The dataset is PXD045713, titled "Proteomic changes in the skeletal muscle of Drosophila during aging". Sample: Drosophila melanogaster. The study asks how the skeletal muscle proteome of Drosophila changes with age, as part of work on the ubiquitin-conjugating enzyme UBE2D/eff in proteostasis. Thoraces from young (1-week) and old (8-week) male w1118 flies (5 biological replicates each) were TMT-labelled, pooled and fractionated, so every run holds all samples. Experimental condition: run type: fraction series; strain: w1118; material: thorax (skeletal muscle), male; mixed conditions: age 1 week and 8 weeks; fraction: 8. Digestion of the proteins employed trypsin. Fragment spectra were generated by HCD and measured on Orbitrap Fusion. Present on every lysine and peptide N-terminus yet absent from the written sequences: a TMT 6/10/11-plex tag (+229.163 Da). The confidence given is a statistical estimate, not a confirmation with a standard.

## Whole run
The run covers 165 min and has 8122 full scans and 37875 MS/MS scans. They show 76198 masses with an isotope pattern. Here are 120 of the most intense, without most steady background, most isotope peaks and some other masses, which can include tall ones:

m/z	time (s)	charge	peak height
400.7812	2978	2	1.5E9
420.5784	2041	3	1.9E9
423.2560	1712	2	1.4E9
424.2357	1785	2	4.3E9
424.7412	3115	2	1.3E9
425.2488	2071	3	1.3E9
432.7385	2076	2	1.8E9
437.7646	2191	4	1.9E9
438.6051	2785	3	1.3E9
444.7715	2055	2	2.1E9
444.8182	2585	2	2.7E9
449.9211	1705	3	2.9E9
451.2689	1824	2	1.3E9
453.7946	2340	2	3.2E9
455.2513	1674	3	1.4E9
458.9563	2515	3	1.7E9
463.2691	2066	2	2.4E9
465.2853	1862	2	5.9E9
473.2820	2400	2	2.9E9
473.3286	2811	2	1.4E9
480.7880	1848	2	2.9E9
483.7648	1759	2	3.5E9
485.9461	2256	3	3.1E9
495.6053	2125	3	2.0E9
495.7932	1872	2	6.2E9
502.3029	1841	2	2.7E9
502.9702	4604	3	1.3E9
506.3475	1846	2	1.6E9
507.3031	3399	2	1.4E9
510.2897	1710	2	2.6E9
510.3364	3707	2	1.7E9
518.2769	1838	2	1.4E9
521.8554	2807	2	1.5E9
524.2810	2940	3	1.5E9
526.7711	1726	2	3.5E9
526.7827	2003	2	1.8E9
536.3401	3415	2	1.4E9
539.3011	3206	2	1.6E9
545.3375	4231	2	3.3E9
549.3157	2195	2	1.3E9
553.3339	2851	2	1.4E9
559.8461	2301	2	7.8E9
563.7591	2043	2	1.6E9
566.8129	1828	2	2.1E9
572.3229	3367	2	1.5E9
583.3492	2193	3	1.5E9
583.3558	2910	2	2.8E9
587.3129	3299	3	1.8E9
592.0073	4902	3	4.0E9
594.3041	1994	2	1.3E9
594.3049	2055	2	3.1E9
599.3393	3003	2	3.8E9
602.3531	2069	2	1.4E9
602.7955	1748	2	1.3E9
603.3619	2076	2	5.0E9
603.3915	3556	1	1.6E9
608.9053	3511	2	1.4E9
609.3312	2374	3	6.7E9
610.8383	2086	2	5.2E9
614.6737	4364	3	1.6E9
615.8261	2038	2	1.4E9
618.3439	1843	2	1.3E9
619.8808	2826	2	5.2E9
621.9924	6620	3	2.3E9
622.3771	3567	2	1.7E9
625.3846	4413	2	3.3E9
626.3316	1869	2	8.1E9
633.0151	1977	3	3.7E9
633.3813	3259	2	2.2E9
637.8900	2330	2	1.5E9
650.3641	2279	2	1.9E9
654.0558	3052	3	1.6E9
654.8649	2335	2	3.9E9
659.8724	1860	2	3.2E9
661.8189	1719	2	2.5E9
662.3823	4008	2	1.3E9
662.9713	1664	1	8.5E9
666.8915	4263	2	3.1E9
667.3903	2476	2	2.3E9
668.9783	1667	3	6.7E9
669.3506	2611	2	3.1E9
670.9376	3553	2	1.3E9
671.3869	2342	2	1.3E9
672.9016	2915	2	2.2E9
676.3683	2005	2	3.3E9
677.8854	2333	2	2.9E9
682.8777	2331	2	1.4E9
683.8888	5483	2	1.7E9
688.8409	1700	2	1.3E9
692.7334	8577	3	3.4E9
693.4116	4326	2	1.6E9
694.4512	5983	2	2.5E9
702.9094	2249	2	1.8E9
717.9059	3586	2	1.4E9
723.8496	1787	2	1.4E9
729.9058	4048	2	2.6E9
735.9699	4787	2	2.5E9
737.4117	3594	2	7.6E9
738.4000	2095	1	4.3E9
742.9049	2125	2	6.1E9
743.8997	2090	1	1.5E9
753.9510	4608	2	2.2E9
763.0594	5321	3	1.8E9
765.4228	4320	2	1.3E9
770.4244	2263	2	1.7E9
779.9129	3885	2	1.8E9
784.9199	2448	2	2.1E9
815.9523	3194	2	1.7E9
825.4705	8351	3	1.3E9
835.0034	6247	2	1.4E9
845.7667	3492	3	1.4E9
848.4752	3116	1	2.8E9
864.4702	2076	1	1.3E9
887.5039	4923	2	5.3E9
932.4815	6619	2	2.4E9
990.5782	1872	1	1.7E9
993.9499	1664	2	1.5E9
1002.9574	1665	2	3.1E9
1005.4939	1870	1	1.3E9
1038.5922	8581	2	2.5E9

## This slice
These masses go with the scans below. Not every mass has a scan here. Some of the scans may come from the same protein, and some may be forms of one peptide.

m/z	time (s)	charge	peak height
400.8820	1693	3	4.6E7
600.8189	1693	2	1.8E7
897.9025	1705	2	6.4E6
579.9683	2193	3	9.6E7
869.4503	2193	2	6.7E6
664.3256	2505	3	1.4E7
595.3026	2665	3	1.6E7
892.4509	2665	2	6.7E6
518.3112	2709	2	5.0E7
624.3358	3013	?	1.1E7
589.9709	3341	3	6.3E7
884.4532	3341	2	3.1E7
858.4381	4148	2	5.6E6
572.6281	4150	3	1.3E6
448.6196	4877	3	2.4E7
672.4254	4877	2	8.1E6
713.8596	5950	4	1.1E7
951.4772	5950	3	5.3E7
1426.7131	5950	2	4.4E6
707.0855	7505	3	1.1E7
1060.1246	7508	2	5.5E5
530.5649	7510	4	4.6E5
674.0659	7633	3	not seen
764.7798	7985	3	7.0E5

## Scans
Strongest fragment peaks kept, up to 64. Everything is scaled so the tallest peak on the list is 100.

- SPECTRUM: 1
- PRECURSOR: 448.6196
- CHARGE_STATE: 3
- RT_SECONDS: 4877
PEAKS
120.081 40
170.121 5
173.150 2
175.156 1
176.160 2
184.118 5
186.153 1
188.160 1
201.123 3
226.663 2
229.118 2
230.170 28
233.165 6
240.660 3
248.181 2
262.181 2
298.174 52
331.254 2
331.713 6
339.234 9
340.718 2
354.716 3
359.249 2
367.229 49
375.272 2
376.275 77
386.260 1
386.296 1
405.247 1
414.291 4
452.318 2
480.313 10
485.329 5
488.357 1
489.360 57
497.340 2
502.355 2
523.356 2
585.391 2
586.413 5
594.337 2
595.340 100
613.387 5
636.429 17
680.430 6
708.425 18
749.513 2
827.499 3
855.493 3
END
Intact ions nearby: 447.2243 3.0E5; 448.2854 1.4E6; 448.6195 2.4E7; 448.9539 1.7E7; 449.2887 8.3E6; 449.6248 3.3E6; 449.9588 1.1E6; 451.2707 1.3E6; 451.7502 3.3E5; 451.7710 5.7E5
Peptide: HLDLFIK - confident, 99%
Protein: Probable cytochrome P450 4e1 (Cyp4e1, Q9V4T5)
Matched peaks:
376.275 → y1
489.360 → y2
636.429 → y3
749.513 → y4
367.229 → b1
184.118 → b1^2+
480.313 → b2
240.660 → b2^2+
595.340 → b3
298.174 → b3^2+
708.425 → b4
354.716 → b4^2+
855.493 → b5
359.249 → y1-NH3
339.234 → a1
452.318 → a2
680.430 → a4
827.499 → a5
201.123 → internal LD-CO
229.118 → internal LD
120.081 → imm. F
230.170 → intact tag

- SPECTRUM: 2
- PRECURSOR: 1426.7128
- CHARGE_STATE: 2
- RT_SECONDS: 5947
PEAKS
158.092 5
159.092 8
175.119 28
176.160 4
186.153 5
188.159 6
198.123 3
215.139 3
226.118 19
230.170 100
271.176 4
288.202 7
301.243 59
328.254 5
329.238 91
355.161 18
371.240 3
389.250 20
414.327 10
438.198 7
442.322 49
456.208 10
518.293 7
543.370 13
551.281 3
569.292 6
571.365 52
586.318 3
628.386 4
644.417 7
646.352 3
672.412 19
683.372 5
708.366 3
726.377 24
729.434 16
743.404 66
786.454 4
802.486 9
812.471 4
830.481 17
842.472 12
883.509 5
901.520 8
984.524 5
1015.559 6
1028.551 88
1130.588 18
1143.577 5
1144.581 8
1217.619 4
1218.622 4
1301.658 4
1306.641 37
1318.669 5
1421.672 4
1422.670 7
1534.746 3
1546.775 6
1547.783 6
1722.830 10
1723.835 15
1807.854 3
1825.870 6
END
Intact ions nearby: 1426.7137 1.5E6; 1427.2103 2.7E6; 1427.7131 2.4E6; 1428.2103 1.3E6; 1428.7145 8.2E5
Peptide: VIETGTANDSTIDYDWVPQETLR - confident, 99%
Protein: Translocon-associated protein subunit alpha (l(1)G0320, Q9W335)
Matched peaks:
175.119 → y1
288.202 → y2
389.250 → y3
518.293 → y4
646.352 → y5
743.404 → y6
842.472 → y7
1028.551 → y8
1143.577 → y9
1306.641 → y10
1421.672 → y11
1534.746 → y12
1722.830 → y14
329.238 → b1
442.322 → b2
571.365 → b3
672.412 → b4
729.434 → b5
830.481 → b6
901.520 → b7
1015.559 → b8
1130.588 → b9
1217.619 → b10
1318.669 → b11
1546.775 → b13
158.092 → y1-NH3
271.176 → y2-NH3
371.240 → y3-H2O
726.377 → y6-NH3
812.471 → b6-H2O
883.509 → b7-H2O
1807.854 → b15-NH3
301.243 → a1
414.327 → a2
543.370 → a3
644.417 → a4
802.486 → a6
198.123 → internal PQ-CO
215.139 → internal TI
226.118 → internal PQ
355.161 → internal PQE
456.208 → internal PQET
569.292 → internal PQETL
159.092 → imm. W
230.170 → intact tag
1218.622 → b10 isotope
1547.783 → b13 isotope
1723.835 → y14 isotope

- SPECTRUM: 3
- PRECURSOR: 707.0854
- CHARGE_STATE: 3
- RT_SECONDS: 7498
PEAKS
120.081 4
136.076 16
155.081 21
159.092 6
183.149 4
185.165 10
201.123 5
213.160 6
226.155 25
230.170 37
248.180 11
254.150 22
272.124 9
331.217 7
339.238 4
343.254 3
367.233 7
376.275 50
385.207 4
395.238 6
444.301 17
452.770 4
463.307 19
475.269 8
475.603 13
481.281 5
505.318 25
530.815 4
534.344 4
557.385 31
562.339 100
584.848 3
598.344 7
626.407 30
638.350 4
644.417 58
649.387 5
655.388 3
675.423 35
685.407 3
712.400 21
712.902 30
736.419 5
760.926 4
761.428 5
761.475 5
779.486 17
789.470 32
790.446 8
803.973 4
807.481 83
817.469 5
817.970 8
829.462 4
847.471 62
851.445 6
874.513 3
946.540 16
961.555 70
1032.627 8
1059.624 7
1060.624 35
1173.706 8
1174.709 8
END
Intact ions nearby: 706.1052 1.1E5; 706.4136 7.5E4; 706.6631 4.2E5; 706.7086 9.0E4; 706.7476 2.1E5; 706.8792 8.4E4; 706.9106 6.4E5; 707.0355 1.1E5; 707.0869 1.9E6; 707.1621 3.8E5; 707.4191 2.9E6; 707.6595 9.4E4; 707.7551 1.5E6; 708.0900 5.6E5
Peptide: TLLSYPGVLVGDIGEK - confident, 99%
Protein: Acyl-coenzyme A oxidase (CG17544, Q95TH0)
Matched peaks:
376.275 → y1
505.318 → y2
562.339 → y3
675.423 → y4
790.446 → y5
847.471 → y6
946.540 → y7
1059.624 → y8
331.217 → b1
444.301 → b2
557.385 → b3
644.417 → b4
807.481 → b5
961.555 → b7
1060.624 → b8
1173.706 → b9
829.462 → y6-H2O
626.407 → b4-H2O
789.470 → b5-H2O
779.486 → a5
1032.627 → a8
155.081 → internal PG
185.165 → internal VL-CO
201.123 → internal LS
213.160 → internal VL
254.150 → internal PGV
272.124 → internal VGD
367.233 → internal PGVL
385.207 → internal LVGD
136.076 → imm. Y
230.170 → intact tag
1174.709 → b9 isotope

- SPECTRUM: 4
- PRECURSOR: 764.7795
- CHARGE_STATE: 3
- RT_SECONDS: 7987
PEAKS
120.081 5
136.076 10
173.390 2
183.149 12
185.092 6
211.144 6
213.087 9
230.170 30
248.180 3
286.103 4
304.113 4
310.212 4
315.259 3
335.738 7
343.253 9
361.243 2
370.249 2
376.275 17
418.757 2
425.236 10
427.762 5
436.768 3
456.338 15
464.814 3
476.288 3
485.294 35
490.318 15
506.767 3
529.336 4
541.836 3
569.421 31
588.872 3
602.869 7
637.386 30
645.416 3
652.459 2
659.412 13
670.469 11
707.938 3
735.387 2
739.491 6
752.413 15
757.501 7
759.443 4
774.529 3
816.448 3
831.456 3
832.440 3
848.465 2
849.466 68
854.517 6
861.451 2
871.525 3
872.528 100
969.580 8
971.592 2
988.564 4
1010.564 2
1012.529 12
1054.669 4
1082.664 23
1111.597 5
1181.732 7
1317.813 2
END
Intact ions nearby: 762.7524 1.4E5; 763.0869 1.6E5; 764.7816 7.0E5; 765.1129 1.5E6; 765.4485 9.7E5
Peptide: ILITSDPIVVYPDFNK - confident, 99%
Protein: RNA-directed DNA polymerase (pol, Q9NHF7)
Matched peaks:
376.275 → y1
490.318 → y2
637.386 → y3
752.413 → y4
849.466 → y5
425.236 → y5^2+
1012.529 → y6
506.767 → y6^2+
1111.597 → y7
343.253 → b1
456.338 → b2
569.421 → b3
670.469 → b4
757.501 → b5
872.528 → b6
969.580 → b7
1082.664 → b8
1181.732 → b9
735.387 → y4-NH3
831.456 → y5-H2O
832.440 → y5-NH3
652.459 → b4-H2O
739.491 → b5-H2O
854.517 → b6-H2O
315.259 → a1
1054.669 → a8
183.149 → internal PI-CO
185.092 → internal DP-CO
211.144 → internal PI
213.087 → internal DP
286.103 → internal TSD-H2O
304.113 → internal TSD
310.212 → internal PIV
120.081 → imm. F
136.076 → imm. Y
230.170 → intact tag

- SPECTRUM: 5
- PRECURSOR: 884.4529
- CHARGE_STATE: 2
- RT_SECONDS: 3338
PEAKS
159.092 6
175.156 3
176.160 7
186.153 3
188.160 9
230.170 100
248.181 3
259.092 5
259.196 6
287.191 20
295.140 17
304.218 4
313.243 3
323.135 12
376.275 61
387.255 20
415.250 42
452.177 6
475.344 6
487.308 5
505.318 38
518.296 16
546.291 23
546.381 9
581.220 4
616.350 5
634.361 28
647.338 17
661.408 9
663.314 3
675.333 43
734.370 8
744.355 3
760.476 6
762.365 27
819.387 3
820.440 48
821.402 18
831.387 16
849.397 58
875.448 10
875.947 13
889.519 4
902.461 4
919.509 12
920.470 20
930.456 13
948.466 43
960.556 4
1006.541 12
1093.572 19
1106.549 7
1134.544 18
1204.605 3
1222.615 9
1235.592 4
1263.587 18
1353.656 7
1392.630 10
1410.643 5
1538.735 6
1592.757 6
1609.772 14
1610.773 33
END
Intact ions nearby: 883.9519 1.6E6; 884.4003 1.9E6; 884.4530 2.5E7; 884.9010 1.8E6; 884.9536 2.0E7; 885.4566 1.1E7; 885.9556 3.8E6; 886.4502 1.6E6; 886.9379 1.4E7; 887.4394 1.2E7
Peptide: GQMESSVWEEK - confident, 99%
Protein: Persulfide dioxygenase ETHE1, mitochondrial (CG30022;CG30023, Q86PD3)
Matched peaks:
376.275 → y1
505.318 → y2
634.361 → y3
820.440 → y4
919.509 → y5
1006.541 → y6
1093.572 → y7
1222.615 → y8
1353.656 → y9
287.191 → b1
415.250 → b2
546.291 → b3
675.333 → b4
762.365 → b5
849.397 → b6
948.466 → b7
1134.544 → b8
1263.587 → b9
1392.630 → b10
487.308 → y2-H2O
616.350 → y3-H2O
1204.605 → y8-H2O
744.355 → b5-H2O
831.387 → b6-H2O
930.456 → b7-H2O
259.196 → a1
387.255 → a2
518.296 → a3
647.338 → a4
734.370 → a5
821.402 → a6
920.470 → a7
1106.549 → a8
1235.592 → a9
875.448 → prec-H2O^2+
875.947 → prec-NH3^2+
259.092 → internal EE
159.092 → imm. W
230.170 → intact tag

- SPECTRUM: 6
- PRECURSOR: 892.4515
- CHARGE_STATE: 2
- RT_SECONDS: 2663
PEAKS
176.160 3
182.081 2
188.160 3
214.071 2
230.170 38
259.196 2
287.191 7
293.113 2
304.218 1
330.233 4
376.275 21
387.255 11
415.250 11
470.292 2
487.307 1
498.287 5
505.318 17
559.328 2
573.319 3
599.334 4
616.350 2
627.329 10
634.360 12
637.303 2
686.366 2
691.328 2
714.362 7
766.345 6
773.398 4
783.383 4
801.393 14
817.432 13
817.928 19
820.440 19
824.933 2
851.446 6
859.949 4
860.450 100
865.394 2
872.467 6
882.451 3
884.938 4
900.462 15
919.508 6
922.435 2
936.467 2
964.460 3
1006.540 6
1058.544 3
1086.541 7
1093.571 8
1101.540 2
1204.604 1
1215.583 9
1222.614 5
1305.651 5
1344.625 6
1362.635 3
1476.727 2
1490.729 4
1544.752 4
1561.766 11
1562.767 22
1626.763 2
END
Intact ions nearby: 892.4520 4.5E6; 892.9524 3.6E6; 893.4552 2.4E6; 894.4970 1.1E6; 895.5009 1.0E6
Against scan 5, this peptide measures about 16.00 Da heavier. Recurring here: scan 5's y1, y2, y3, y4, y5, y6, y7 and y8. Moved by the same mass: scan 5's b4 to 691.328, b6 to 865.394, b7 to 964.460.
Peptide: GQM(+15.99)ESSVWEEK - confident, 99%
Protein: Persulfide dioxygenase ETHE1, mitochondrial (CG30022;CG30023, Q86PD3)
Matched peaks:
376.275 → y1
505.318 → y2
634.360 → y3
820.440 → y4
919.508 → y5
1006.540 → y6
1093.571 → y7
1222.614 → y8
287.191 → b1
415.250 → b2
691.328 → b4
865.394 → b6
964.460 → b7
487.307 → y2-H2O
616.350 → y3-H2O
1204.604 → y8-H2O
1305.651 → y9-CH4SO
498.287 → b3-CH4SO
627.329 → b4-CH4SO
714.362 → b5-CH4SO
801.393 → b6-CH4SO
900.462 → b7-CH4SO
1086.541 → b8-CH4SO
1215.583 → b9-CH4SO
1344.625 → b10-CH4SO
259.196 → a1
387.255 → a2
936.467 → a7
860.450 → prec-CH4SO^2+
230.170 → intact tag

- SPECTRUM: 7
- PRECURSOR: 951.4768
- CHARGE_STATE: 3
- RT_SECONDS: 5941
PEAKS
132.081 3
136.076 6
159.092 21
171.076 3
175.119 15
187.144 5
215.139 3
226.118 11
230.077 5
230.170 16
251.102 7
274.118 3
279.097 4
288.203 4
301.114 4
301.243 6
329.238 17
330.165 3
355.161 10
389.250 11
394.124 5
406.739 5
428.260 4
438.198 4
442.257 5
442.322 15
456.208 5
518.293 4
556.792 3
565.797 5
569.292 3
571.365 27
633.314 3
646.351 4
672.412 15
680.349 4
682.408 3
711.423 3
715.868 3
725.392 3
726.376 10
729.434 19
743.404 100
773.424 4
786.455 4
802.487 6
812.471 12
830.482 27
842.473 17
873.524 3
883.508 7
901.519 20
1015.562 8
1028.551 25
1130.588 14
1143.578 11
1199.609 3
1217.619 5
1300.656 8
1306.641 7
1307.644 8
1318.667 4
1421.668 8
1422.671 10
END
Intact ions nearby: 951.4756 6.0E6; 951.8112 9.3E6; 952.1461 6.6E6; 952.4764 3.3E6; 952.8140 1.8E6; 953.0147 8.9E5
The same neutral mass as scan 2, at another charge and at about the same time. The peaks in common include scan 2's y4, y5, y6, y7, y8, y9, y10 and y11.
Peptide: VIETGTANDSTIDYDWVPQETLR - confident, 99%
Protein: Translocon-associated protein subunit alpha (l(1)G0320, Q9W335)
Matched peaks:
175.119 → y1
288.203 → y2
389.250 → y3
518.293 → y4
646.351 → y5
743.404 → y6
842.473 → y7
1028.551 → y8
1143.578 → y9
1306.641 → y10
1421.668 → y11
329.238 → b1
442.322 → b2
571.365 → b3
672.412 → b4
729.434 → b5
830.482 → b6
901.519 → b7
1015.562 → b8
1130.588 → b9
1217.619 → b10
1318.667 → b11
725.392 → y6-H2O
726.376 → y6-NH3
711.423 → b5-H2O
812.471 → b6-H2O
883.508 → b7-H2O
1199.609 → b10-H2O
1300.656 → b11-H2O
301.243 → a1
802.487 → a6
873.524 → a7
187.144 → internal TI-CO
215.139 → internal TI
226.118 → internal PQ
230.077 → internal ND
251.102 → internal DY-CO
279.097 → internal DY
301.114 → internal AND
330.165 → internal TID
355.161 → internal PQE
394.124 → internal DYD
456.208 → internal PQET
569.292 → internal PQETL
136.076 → imm. Y
159.092 → imm. W
230.170 → intact tag
1307.644 → y10 isotope
1422.671 → y11 isotope

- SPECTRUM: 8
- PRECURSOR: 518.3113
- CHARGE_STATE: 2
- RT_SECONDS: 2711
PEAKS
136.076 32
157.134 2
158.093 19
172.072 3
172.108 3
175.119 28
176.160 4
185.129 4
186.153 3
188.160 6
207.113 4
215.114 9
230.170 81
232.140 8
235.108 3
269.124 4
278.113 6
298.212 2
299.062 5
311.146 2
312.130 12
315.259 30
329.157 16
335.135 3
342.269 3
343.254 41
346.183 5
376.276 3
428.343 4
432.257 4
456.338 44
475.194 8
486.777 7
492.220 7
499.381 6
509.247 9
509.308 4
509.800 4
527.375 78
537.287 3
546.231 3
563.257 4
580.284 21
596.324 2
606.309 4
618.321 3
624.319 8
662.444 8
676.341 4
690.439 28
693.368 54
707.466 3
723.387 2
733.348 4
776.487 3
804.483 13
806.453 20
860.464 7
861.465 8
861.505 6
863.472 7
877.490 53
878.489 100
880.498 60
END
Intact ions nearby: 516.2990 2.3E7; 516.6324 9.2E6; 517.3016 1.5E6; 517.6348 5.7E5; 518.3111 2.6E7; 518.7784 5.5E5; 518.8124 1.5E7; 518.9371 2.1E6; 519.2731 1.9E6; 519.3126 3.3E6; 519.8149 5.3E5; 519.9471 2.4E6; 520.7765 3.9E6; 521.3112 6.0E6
Peptide: ILAYNGR - confident, 99%
Protein: Neuroglian (Nrg, P20241)
Matched peaks:
175.119 → y1
232.140 → y2
346.183 → y3
509.247 → y4
580.284 → y5
693.368 → y6
343.254 → b1
456.338 → b2
527.375 → b3
690.439 → b4
804.483 → b5
861.505 → b6
158.093 → y1-NH3
215.114 → y2-NH3
329.157 → y3-NH3
492.220 → y4-NH3
563.257 → y5-NH3
676.341 → y6-NH3
315.259 → a1
428.343 → a2
499.381 → a3
662.444 → a4
776.487 → a5
509.308 → prec-H2O^2+
509.800 → prec-NH3^2+
157.134 → internal LA-CO
172.072 → internal NG
185.129 → internal LA
207.113 → internal AY-CO
235.108 → internal AY
278.113 → internal YN
335.135 → internal YNG
136.076 → imm. Y
230.170 → intact tag

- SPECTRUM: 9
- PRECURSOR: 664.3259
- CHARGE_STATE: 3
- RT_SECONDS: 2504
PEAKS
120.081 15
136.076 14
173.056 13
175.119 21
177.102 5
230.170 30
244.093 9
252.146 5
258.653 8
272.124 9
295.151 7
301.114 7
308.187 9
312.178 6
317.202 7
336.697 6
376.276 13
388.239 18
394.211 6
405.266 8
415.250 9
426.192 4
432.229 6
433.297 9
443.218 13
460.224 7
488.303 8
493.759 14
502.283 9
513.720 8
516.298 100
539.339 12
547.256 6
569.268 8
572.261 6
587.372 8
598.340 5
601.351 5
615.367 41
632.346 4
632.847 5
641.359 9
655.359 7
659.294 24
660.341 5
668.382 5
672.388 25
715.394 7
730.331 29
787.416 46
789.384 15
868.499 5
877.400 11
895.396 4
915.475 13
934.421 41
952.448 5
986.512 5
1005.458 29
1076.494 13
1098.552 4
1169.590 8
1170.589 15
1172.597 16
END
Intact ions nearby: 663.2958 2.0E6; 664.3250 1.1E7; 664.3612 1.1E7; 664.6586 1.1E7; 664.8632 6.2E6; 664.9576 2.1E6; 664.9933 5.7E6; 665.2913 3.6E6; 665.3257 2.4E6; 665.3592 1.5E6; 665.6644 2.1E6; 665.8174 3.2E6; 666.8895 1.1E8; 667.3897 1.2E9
Peptide: SAQVGDQAAGFASEMHR - confident, 99%
Protein: RE13429p (CG10634, Q8IGW2)
Matched peaks:
175.119 → y1
312.178 → y2
443.218 → y3
572.261 → y4
659.294 → y5
730.331 → y6
877.400 → y7
934.421 → y8
1005.458 → y9
1076.494 → y10
317.202 → b1
388.239 → b2
516.298 → b3
615.367 → b4
672.388 → b5
787.416 → b6
915.475 → b7
986.512 → b8
295.151 → y2-NH3
426.192 → y3-NH3
598.340 → b4-NH3
655.359 → b5-NH3
488.303 → a3
587.372 → a4
173.056 → internal GD
244.093 → internal DQ
272.124 → internal VGD
301.114 → internal GDQ
120.081 → imm. F
230.170 → intact tag

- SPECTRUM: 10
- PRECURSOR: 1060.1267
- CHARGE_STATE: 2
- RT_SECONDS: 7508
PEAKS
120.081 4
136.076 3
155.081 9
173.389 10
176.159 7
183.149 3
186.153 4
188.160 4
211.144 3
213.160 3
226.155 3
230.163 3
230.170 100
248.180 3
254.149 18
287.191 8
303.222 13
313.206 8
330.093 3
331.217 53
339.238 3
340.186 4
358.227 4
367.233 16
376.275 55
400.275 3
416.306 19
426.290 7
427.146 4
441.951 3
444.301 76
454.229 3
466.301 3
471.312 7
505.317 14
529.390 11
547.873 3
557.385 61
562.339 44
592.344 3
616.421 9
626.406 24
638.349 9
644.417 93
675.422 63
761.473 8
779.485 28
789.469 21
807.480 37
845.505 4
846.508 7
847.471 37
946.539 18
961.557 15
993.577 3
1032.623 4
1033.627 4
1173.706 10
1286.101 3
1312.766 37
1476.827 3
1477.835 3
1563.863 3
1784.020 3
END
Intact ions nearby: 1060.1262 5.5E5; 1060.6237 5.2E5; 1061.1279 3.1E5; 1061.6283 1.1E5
Same neutral mass as scan 3, at another charge and at about the same time. Recurring here: that scan's b7, b9, y1, y2, y3, y4, y6 and y7.
Peptide: TLLSYPGVLVGDIGEK - confident, 99%
Protein: Acyl-coenzyme A oxidase (CG17544, Q95TH0)
Matched peaks:
376.275 → y1
505.317 → y2
562.339 → y3
675.422 → y4
847.471 → y6
946.539 → y7
1312.766 → y11
331.217 → b1
444.301 → b2
557.385 → b3
644.417 → b4
807.480 → b5
961.557 → b7
1173.706 → b9
426.290 → b2-H2O
626.406 → b4-H2O
789.469 → b5-H2O
303.222 → a1
416.306 → a2
529.390 → a3
616.421 → a4
779.485 → a5
155.081 → internal PG
213.160 → internal VL
254.149 → internal PGV
367.233 → internal PGVL
466.301 → internal PGVLV
136.076 → imm. Y
230.170 → intact tag

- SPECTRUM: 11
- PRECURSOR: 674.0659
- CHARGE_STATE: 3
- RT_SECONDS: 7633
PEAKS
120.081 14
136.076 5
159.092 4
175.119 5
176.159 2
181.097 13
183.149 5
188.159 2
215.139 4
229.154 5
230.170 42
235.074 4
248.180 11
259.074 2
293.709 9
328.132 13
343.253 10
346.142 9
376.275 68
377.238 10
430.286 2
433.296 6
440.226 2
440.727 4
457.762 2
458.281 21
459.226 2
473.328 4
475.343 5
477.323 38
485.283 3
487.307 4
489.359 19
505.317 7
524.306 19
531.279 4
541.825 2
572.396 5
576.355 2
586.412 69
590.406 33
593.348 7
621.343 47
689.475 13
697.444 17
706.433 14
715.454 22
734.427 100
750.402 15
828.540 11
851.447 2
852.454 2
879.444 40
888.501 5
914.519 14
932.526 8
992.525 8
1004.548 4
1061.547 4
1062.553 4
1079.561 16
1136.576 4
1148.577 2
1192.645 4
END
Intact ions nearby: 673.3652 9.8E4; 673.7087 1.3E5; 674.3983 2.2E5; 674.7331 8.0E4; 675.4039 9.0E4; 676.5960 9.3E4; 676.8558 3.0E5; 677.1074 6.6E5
Peptide: LDYIPTM(+15.99)IIEPLK - confident, 99%
Protein: Connectin (Con, Q01819)
Matched peaks:
376.275 → y1
489.359 → y2
586.412 → y3
293.709 → y3^2+
715.454 → y4
828.540 → y5
343.253 → b1
458.281 → b2
621.343 → b3
734.427 → b4
932.526 → b6
1079.561 → b7
1192.645 → b8
697.444 → y4-H2O
914.519 → b6-H2O
1061.547 → b7-H2O
430.286 → a2
593.348 → a3
706.433 → a4
328.132 → internal PTM(+15.99)-H2O
346.142 → internal PTM(+15.99)
459.226 → internal IPTM(+15.99)
136.076 → imm. Y
230.170 → intact tag
1062.553 → b7-H2O isotope

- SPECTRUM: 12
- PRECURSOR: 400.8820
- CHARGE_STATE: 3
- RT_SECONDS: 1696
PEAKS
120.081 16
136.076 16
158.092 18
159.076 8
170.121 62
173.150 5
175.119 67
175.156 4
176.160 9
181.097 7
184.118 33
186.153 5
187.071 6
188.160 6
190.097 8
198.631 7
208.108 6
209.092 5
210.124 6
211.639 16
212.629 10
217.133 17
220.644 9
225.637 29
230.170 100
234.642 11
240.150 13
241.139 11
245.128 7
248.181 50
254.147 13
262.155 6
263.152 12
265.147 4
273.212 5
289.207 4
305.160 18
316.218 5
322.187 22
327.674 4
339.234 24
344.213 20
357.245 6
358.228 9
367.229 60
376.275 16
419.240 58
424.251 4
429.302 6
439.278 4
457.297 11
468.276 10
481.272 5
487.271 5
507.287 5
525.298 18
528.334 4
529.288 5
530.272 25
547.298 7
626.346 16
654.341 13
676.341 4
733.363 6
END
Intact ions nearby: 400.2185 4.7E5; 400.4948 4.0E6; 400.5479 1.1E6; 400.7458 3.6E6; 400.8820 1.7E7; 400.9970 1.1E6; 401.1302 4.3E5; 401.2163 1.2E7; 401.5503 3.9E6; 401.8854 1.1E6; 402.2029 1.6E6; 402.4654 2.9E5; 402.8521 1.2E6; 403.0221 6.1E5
Peptide: HTGEQPFR - confident, 99%
Protein: LD24968p (Dmel\CG3847, Q9W403)
Matched peaks:
175.119 → y1
322.187 → y2
419.240 → y3
210.124 → y3^2+
547.298 → y4
676.341 → y5
733.363 → y6
367.229 → b1
184.118 → b1^2+
468.276 → b2
234.642 → b2^2+
525.298 → b3
263.152 → b3^2+
654.341 → b4
327.674 → b4^2+
158.092 → y1-NH3
305.160 → y2-NH3
529.288 → y4-H2O
530.272 → y4-NH3
225.637 → b2-H2O^2+
507.287 → b3-H2O
254.147 → b3-H2O^2+
339.234 → a1
626.346 → a4
159.076 → internal TG
187.071 → internal GE
217.133 → internal PF-CO
245.128 → internal PF
120.081 → imm. F
230.170 → intact tag

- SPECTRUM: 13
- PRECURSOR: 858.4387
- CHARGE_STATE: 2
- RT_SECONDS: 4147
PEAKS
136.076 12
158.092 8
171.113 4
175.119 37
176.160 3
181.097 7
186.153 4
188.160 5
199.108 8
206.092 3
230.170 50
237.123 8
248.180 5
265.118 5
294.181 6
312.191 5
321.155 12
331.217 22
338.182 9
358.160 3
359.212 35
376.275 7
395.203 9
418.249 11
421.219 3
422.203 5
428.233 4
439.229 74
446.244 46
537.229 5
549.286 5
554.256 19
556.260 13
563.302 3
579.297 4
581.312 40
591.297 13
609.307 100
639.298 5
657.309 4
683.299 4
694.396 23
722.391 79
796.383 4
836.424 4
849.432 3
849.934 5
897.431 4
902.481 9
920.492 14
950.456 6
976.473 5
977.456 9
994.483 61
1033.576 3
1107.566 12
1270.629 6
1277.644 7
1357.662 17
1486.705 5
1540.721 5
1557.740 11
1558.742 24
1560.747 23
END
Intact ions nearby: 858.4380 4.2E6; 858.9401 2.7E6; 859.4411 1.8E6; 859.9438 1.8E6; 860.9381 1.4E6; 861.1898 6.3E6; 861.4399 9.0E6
Peptide: ESYIPTIEDTYR - confident, 99%
Protein: RE46661p (Q29R39)
Matched peaks:
175.119 → y1
338.182 → y2
439.229 → y3
554.256 → y4
683.299 → y5
796.383 → y6
897.431 → y7
994.483 → y8
1107.566 → y9
1270.629 → y10
1357.662 → y11
359.212 → b1
446.244 → b2
609.307 → b3
722.391 → b4
920.492 → b6
1033.576 → b7
1277.644 → b9
158.092 → y1-NH3
321.155 → y2-NH3
421.219 → y3-H2O
422.203 → y3-NH3
537.229 → y4-NH3
976.473 → y8-H2O
977.456 → y8-NH3
428.233 → b2-H2O
591.297 → b3-H2O
902.481 → b6-H2O
331.217 → a1
418.249 → a2
581.312 → a3
694.396 → a4
849.432 → prec-H2O^2+
171.113 → internal PT-CO
181.097 → internal PT-H2O
199.108 → internal PT
237.123 → internal TY-CO
265.118 → internal TY
294.181 → internal IPT-H2O
312.191 → internal IPT
358.160 → internal IED
556.260 → internal PTIED
657.309 → internal PTIEDT
136.076 → imm. Y
230.170 → intact tag
849.934 → prec-H2O^2+ isotope

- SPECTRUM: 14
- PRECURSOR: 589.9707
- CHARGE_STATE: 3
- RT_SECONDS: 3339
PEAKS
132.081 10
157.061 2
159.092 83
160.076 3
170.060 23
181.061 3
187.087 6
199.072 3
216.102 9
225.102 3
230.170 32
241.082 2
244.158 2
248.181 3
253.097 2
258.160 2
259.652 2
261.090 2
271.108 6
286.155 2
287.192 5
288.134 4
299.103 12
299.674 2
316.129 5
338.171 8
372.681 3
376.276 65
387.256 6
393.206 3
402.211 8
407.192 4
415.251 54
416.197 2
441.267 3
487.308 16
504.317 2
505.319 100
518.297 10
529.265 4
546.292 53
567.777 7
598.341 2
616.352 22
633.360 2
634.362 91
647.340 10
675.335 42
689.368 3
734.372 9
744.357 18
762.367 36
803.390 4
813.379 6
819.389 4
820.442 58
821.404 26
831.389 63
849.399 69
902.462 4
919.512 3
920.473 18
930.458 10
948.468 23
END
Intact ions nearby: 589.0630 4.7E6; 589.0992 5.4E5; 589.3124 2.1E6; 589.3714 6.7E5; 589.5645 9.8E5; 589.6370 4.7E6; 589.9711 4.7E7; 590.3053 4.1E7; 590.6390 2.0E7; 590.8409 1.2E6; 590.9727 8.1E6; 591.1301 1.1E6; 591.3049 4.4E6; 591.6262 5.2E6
Same neutral mass as scan 5, in a different charge state and at about the same time. Shared peaks include that scan's b5, b6, b7, y1, y2, y3, y4 and y5.
Peptide: GQMESSVWEEK - confident, 99%
Protein: Persulfide dioxygenase ETHE1, mitochondrial (CG30022;CG30023, Q86PD3)
Matched peaks:
376.276 → y1
505.319 → y2
634.362 → y3
820.442 → y4
919.512 → y5
287.192 → b1
415.251 → b2
546.292 → b3
675.335 → b4
762.367 → b5
849.399 → b6
948.468 → b7
487.308 → y2-H2O
244.158 → y2-H2O^2+
616.352 → y3-H2O
402.211 → y4-NH3^2+
529.265 → b3-NH3
744.357 → b5-H2O
831.389 → b6-H2O
930.458 → b7-H2O
387.256 → a2
518.297 → a3
647.340 → a4
734.372 → a5
821.404 → a6
920.473 → a7
258.160 → internal VW-CO
261.090 → internal ME
286.155 → internal VW
288.134 → internal WE-CO
316.129 → internal WE
159.092 → imm. W
230.170 → intact tag

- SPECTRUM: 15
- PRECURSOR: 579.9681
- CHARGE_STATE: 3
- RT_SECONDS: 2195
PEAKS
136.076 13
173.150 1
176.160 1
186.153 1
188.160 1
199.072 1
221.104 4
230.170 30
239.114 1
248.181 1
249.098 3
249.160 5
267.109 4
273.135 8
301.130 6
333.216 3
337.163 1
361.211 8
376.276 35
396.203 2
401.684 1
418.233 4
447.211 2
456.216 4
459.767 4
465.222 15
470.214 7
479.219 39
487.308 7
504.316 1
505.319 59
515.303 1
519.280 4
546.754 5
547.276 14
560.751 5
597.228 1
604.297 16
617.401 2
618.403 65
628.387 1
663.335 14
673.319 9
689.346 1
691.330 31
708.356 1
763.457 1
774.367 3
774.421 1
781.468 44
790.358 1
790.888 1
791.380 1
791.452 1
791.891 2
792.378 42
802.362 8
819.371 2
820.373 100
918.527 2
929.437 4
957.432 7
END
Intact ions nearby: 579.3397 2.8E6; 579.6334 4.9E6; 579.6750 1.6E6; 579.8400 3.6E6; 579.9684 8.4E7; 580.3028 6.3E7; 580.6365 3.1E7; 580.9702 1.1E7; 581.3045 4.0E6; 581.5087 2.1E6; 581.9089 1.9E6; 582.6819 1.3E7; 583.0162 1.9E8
Peptide: MGEGSEHYIEK - confident, 99%
Protein: Neuroglian (Nrg, P20241)
Matched peaks:
376.276 → y1
505.319 → y2
618.403 → y3
781.468 → y4
918.527 → y5
459.767 → y5^2+
689.346 → y10^2+
361.211 → b1
418.233 → b2
547.276 → b3
604.297 → b4
691.330 → b5
820.373 → b6
957.432 → b7
479.219 → b7^2+
560.751 → b8^2+
487.308 → y2-H2O
763.457 → y4-H2O
673.319 → b5-H2O
802.362 → b6-H2O
470.214 → b7-H2O^2+
333.216 → a1
519.280 → a3
663.335 → a5
792.378 → a6
929.437 → a7
239.114 → internal EH-CO
249.098 → internal EH-H2O
267.109 → internal EH
273.135 → internal HY-CO
301.130 → internal HY
136.076 → imm. Y
230.170 → intact tag

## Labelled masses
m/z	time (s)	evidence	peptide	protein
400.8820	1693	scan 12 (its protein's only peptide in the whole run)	HTGEQPFR	LD24968p (Q9W403) (rests on one peptide)
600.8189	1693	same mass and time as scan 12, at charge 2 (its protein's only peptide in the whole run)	HTGEQPFR	LD24968p (Q9W403) (rests on one peptide)
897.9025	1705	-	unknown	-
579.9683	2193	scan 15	MGEGSEHYIEK	Nrg
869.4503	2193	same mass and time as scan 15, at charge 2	MGEGSEHYIEK	Nrg
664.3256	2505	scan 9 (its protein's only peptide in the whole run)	SAQVGDQAAGFASEMHR	RE13429p (Q8IGW2) (rests on one peptide)
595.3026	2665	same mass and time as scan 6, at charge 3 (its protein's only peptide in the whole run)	GQM(+15.99)ESSVWEEK	Persulfide dioxygenase ETHE1, mitochondrial (Q86PD3) (rests on one peptide)
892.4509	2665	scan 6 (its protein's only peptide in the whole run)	GQM(+15.99)ESSVWEEK	Persulfide dioxygenase ETHE1, mitochondrial (Q86PD3) (rests on one peptide)
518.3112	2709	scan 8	ILAYNGR	Nrg
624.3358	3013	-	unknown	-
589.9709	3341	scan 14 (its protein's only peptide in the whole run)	GQMESSVWEEK	Persulfide dioxygenase ETHE1, mitochondrial (Q86PD3) (rests on one peptide)
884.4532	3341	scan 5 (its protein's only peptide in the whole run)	GQMESSVWEEK	Persulfide dioxygenase ETHE1, mitochondrial (Q86PD3) (rests on one peptide)
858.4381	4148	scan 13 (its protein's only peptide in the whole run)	ESYIPTIEDTYR	RE46661p (Q29R39) (rests on one peptide)
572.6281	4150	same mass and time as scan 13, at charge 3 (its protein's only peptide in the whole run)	ESYIPTIEDTYR	RE46661p (Q29R39) (rests on one peptide)
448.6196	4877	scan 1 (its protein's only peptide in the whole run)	HLDLFIK	Cyp4e1 (rests on one peptide)
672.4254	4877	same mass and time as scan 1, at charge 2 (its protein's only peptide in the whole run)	HLDLFIK	Cyp4e1 (rests on one peptide)
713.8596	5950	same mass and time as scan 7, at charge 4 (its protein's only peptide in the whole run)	VIETGTANDSTIDYDWVPQETLR	Translocon-associated protein subunit alpha (Q9W335) (rests on one peptide)
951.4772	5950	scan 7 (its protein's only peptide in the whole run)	VIETGTANDSTIDYDWVPQETLR	Translocon-associated protein subunit alpha (Q9W335) (rests on one peptide)
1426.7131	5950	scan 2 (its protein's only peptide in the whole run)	VIETGTANDSTIDYDWVPQETLR	Translocon-associated protein subunit alpha (Q9W335) (rests on one peptide)
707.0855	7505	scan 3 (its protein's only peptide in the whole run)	TLLSYPGVLVGDIGEK	Acyl-coenzyme A oxidase (Q95TH0) (rests on one peptide)
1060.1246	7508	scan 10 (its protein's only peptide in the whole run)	TLLSYPGVLVGDIGEK	Acyl-coenzyme A oxidase (Q95TH0) (rests on one peptide)
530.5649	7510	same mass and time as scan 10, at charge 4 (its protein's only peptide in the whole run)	TLLSYPGVLVGDIGEK	Acyl-coenzyme A oxidase (Q95TH0) (rests on one peptide)
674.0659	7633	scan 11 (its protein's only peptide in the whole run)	LDYIPTM(+15.99)IIEPLK	Con (rests on one peptide)
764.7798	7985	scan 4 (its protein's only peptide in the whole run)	ILITSDPIVVYPDFNK	pol (rests on one peptide)

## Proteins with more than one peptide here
- Scans 8 and 15: 2 peptides of Neuroglian (Nrg, P20241). These scans cover residues 893-899 and 1001-1011 of its 1302 residues.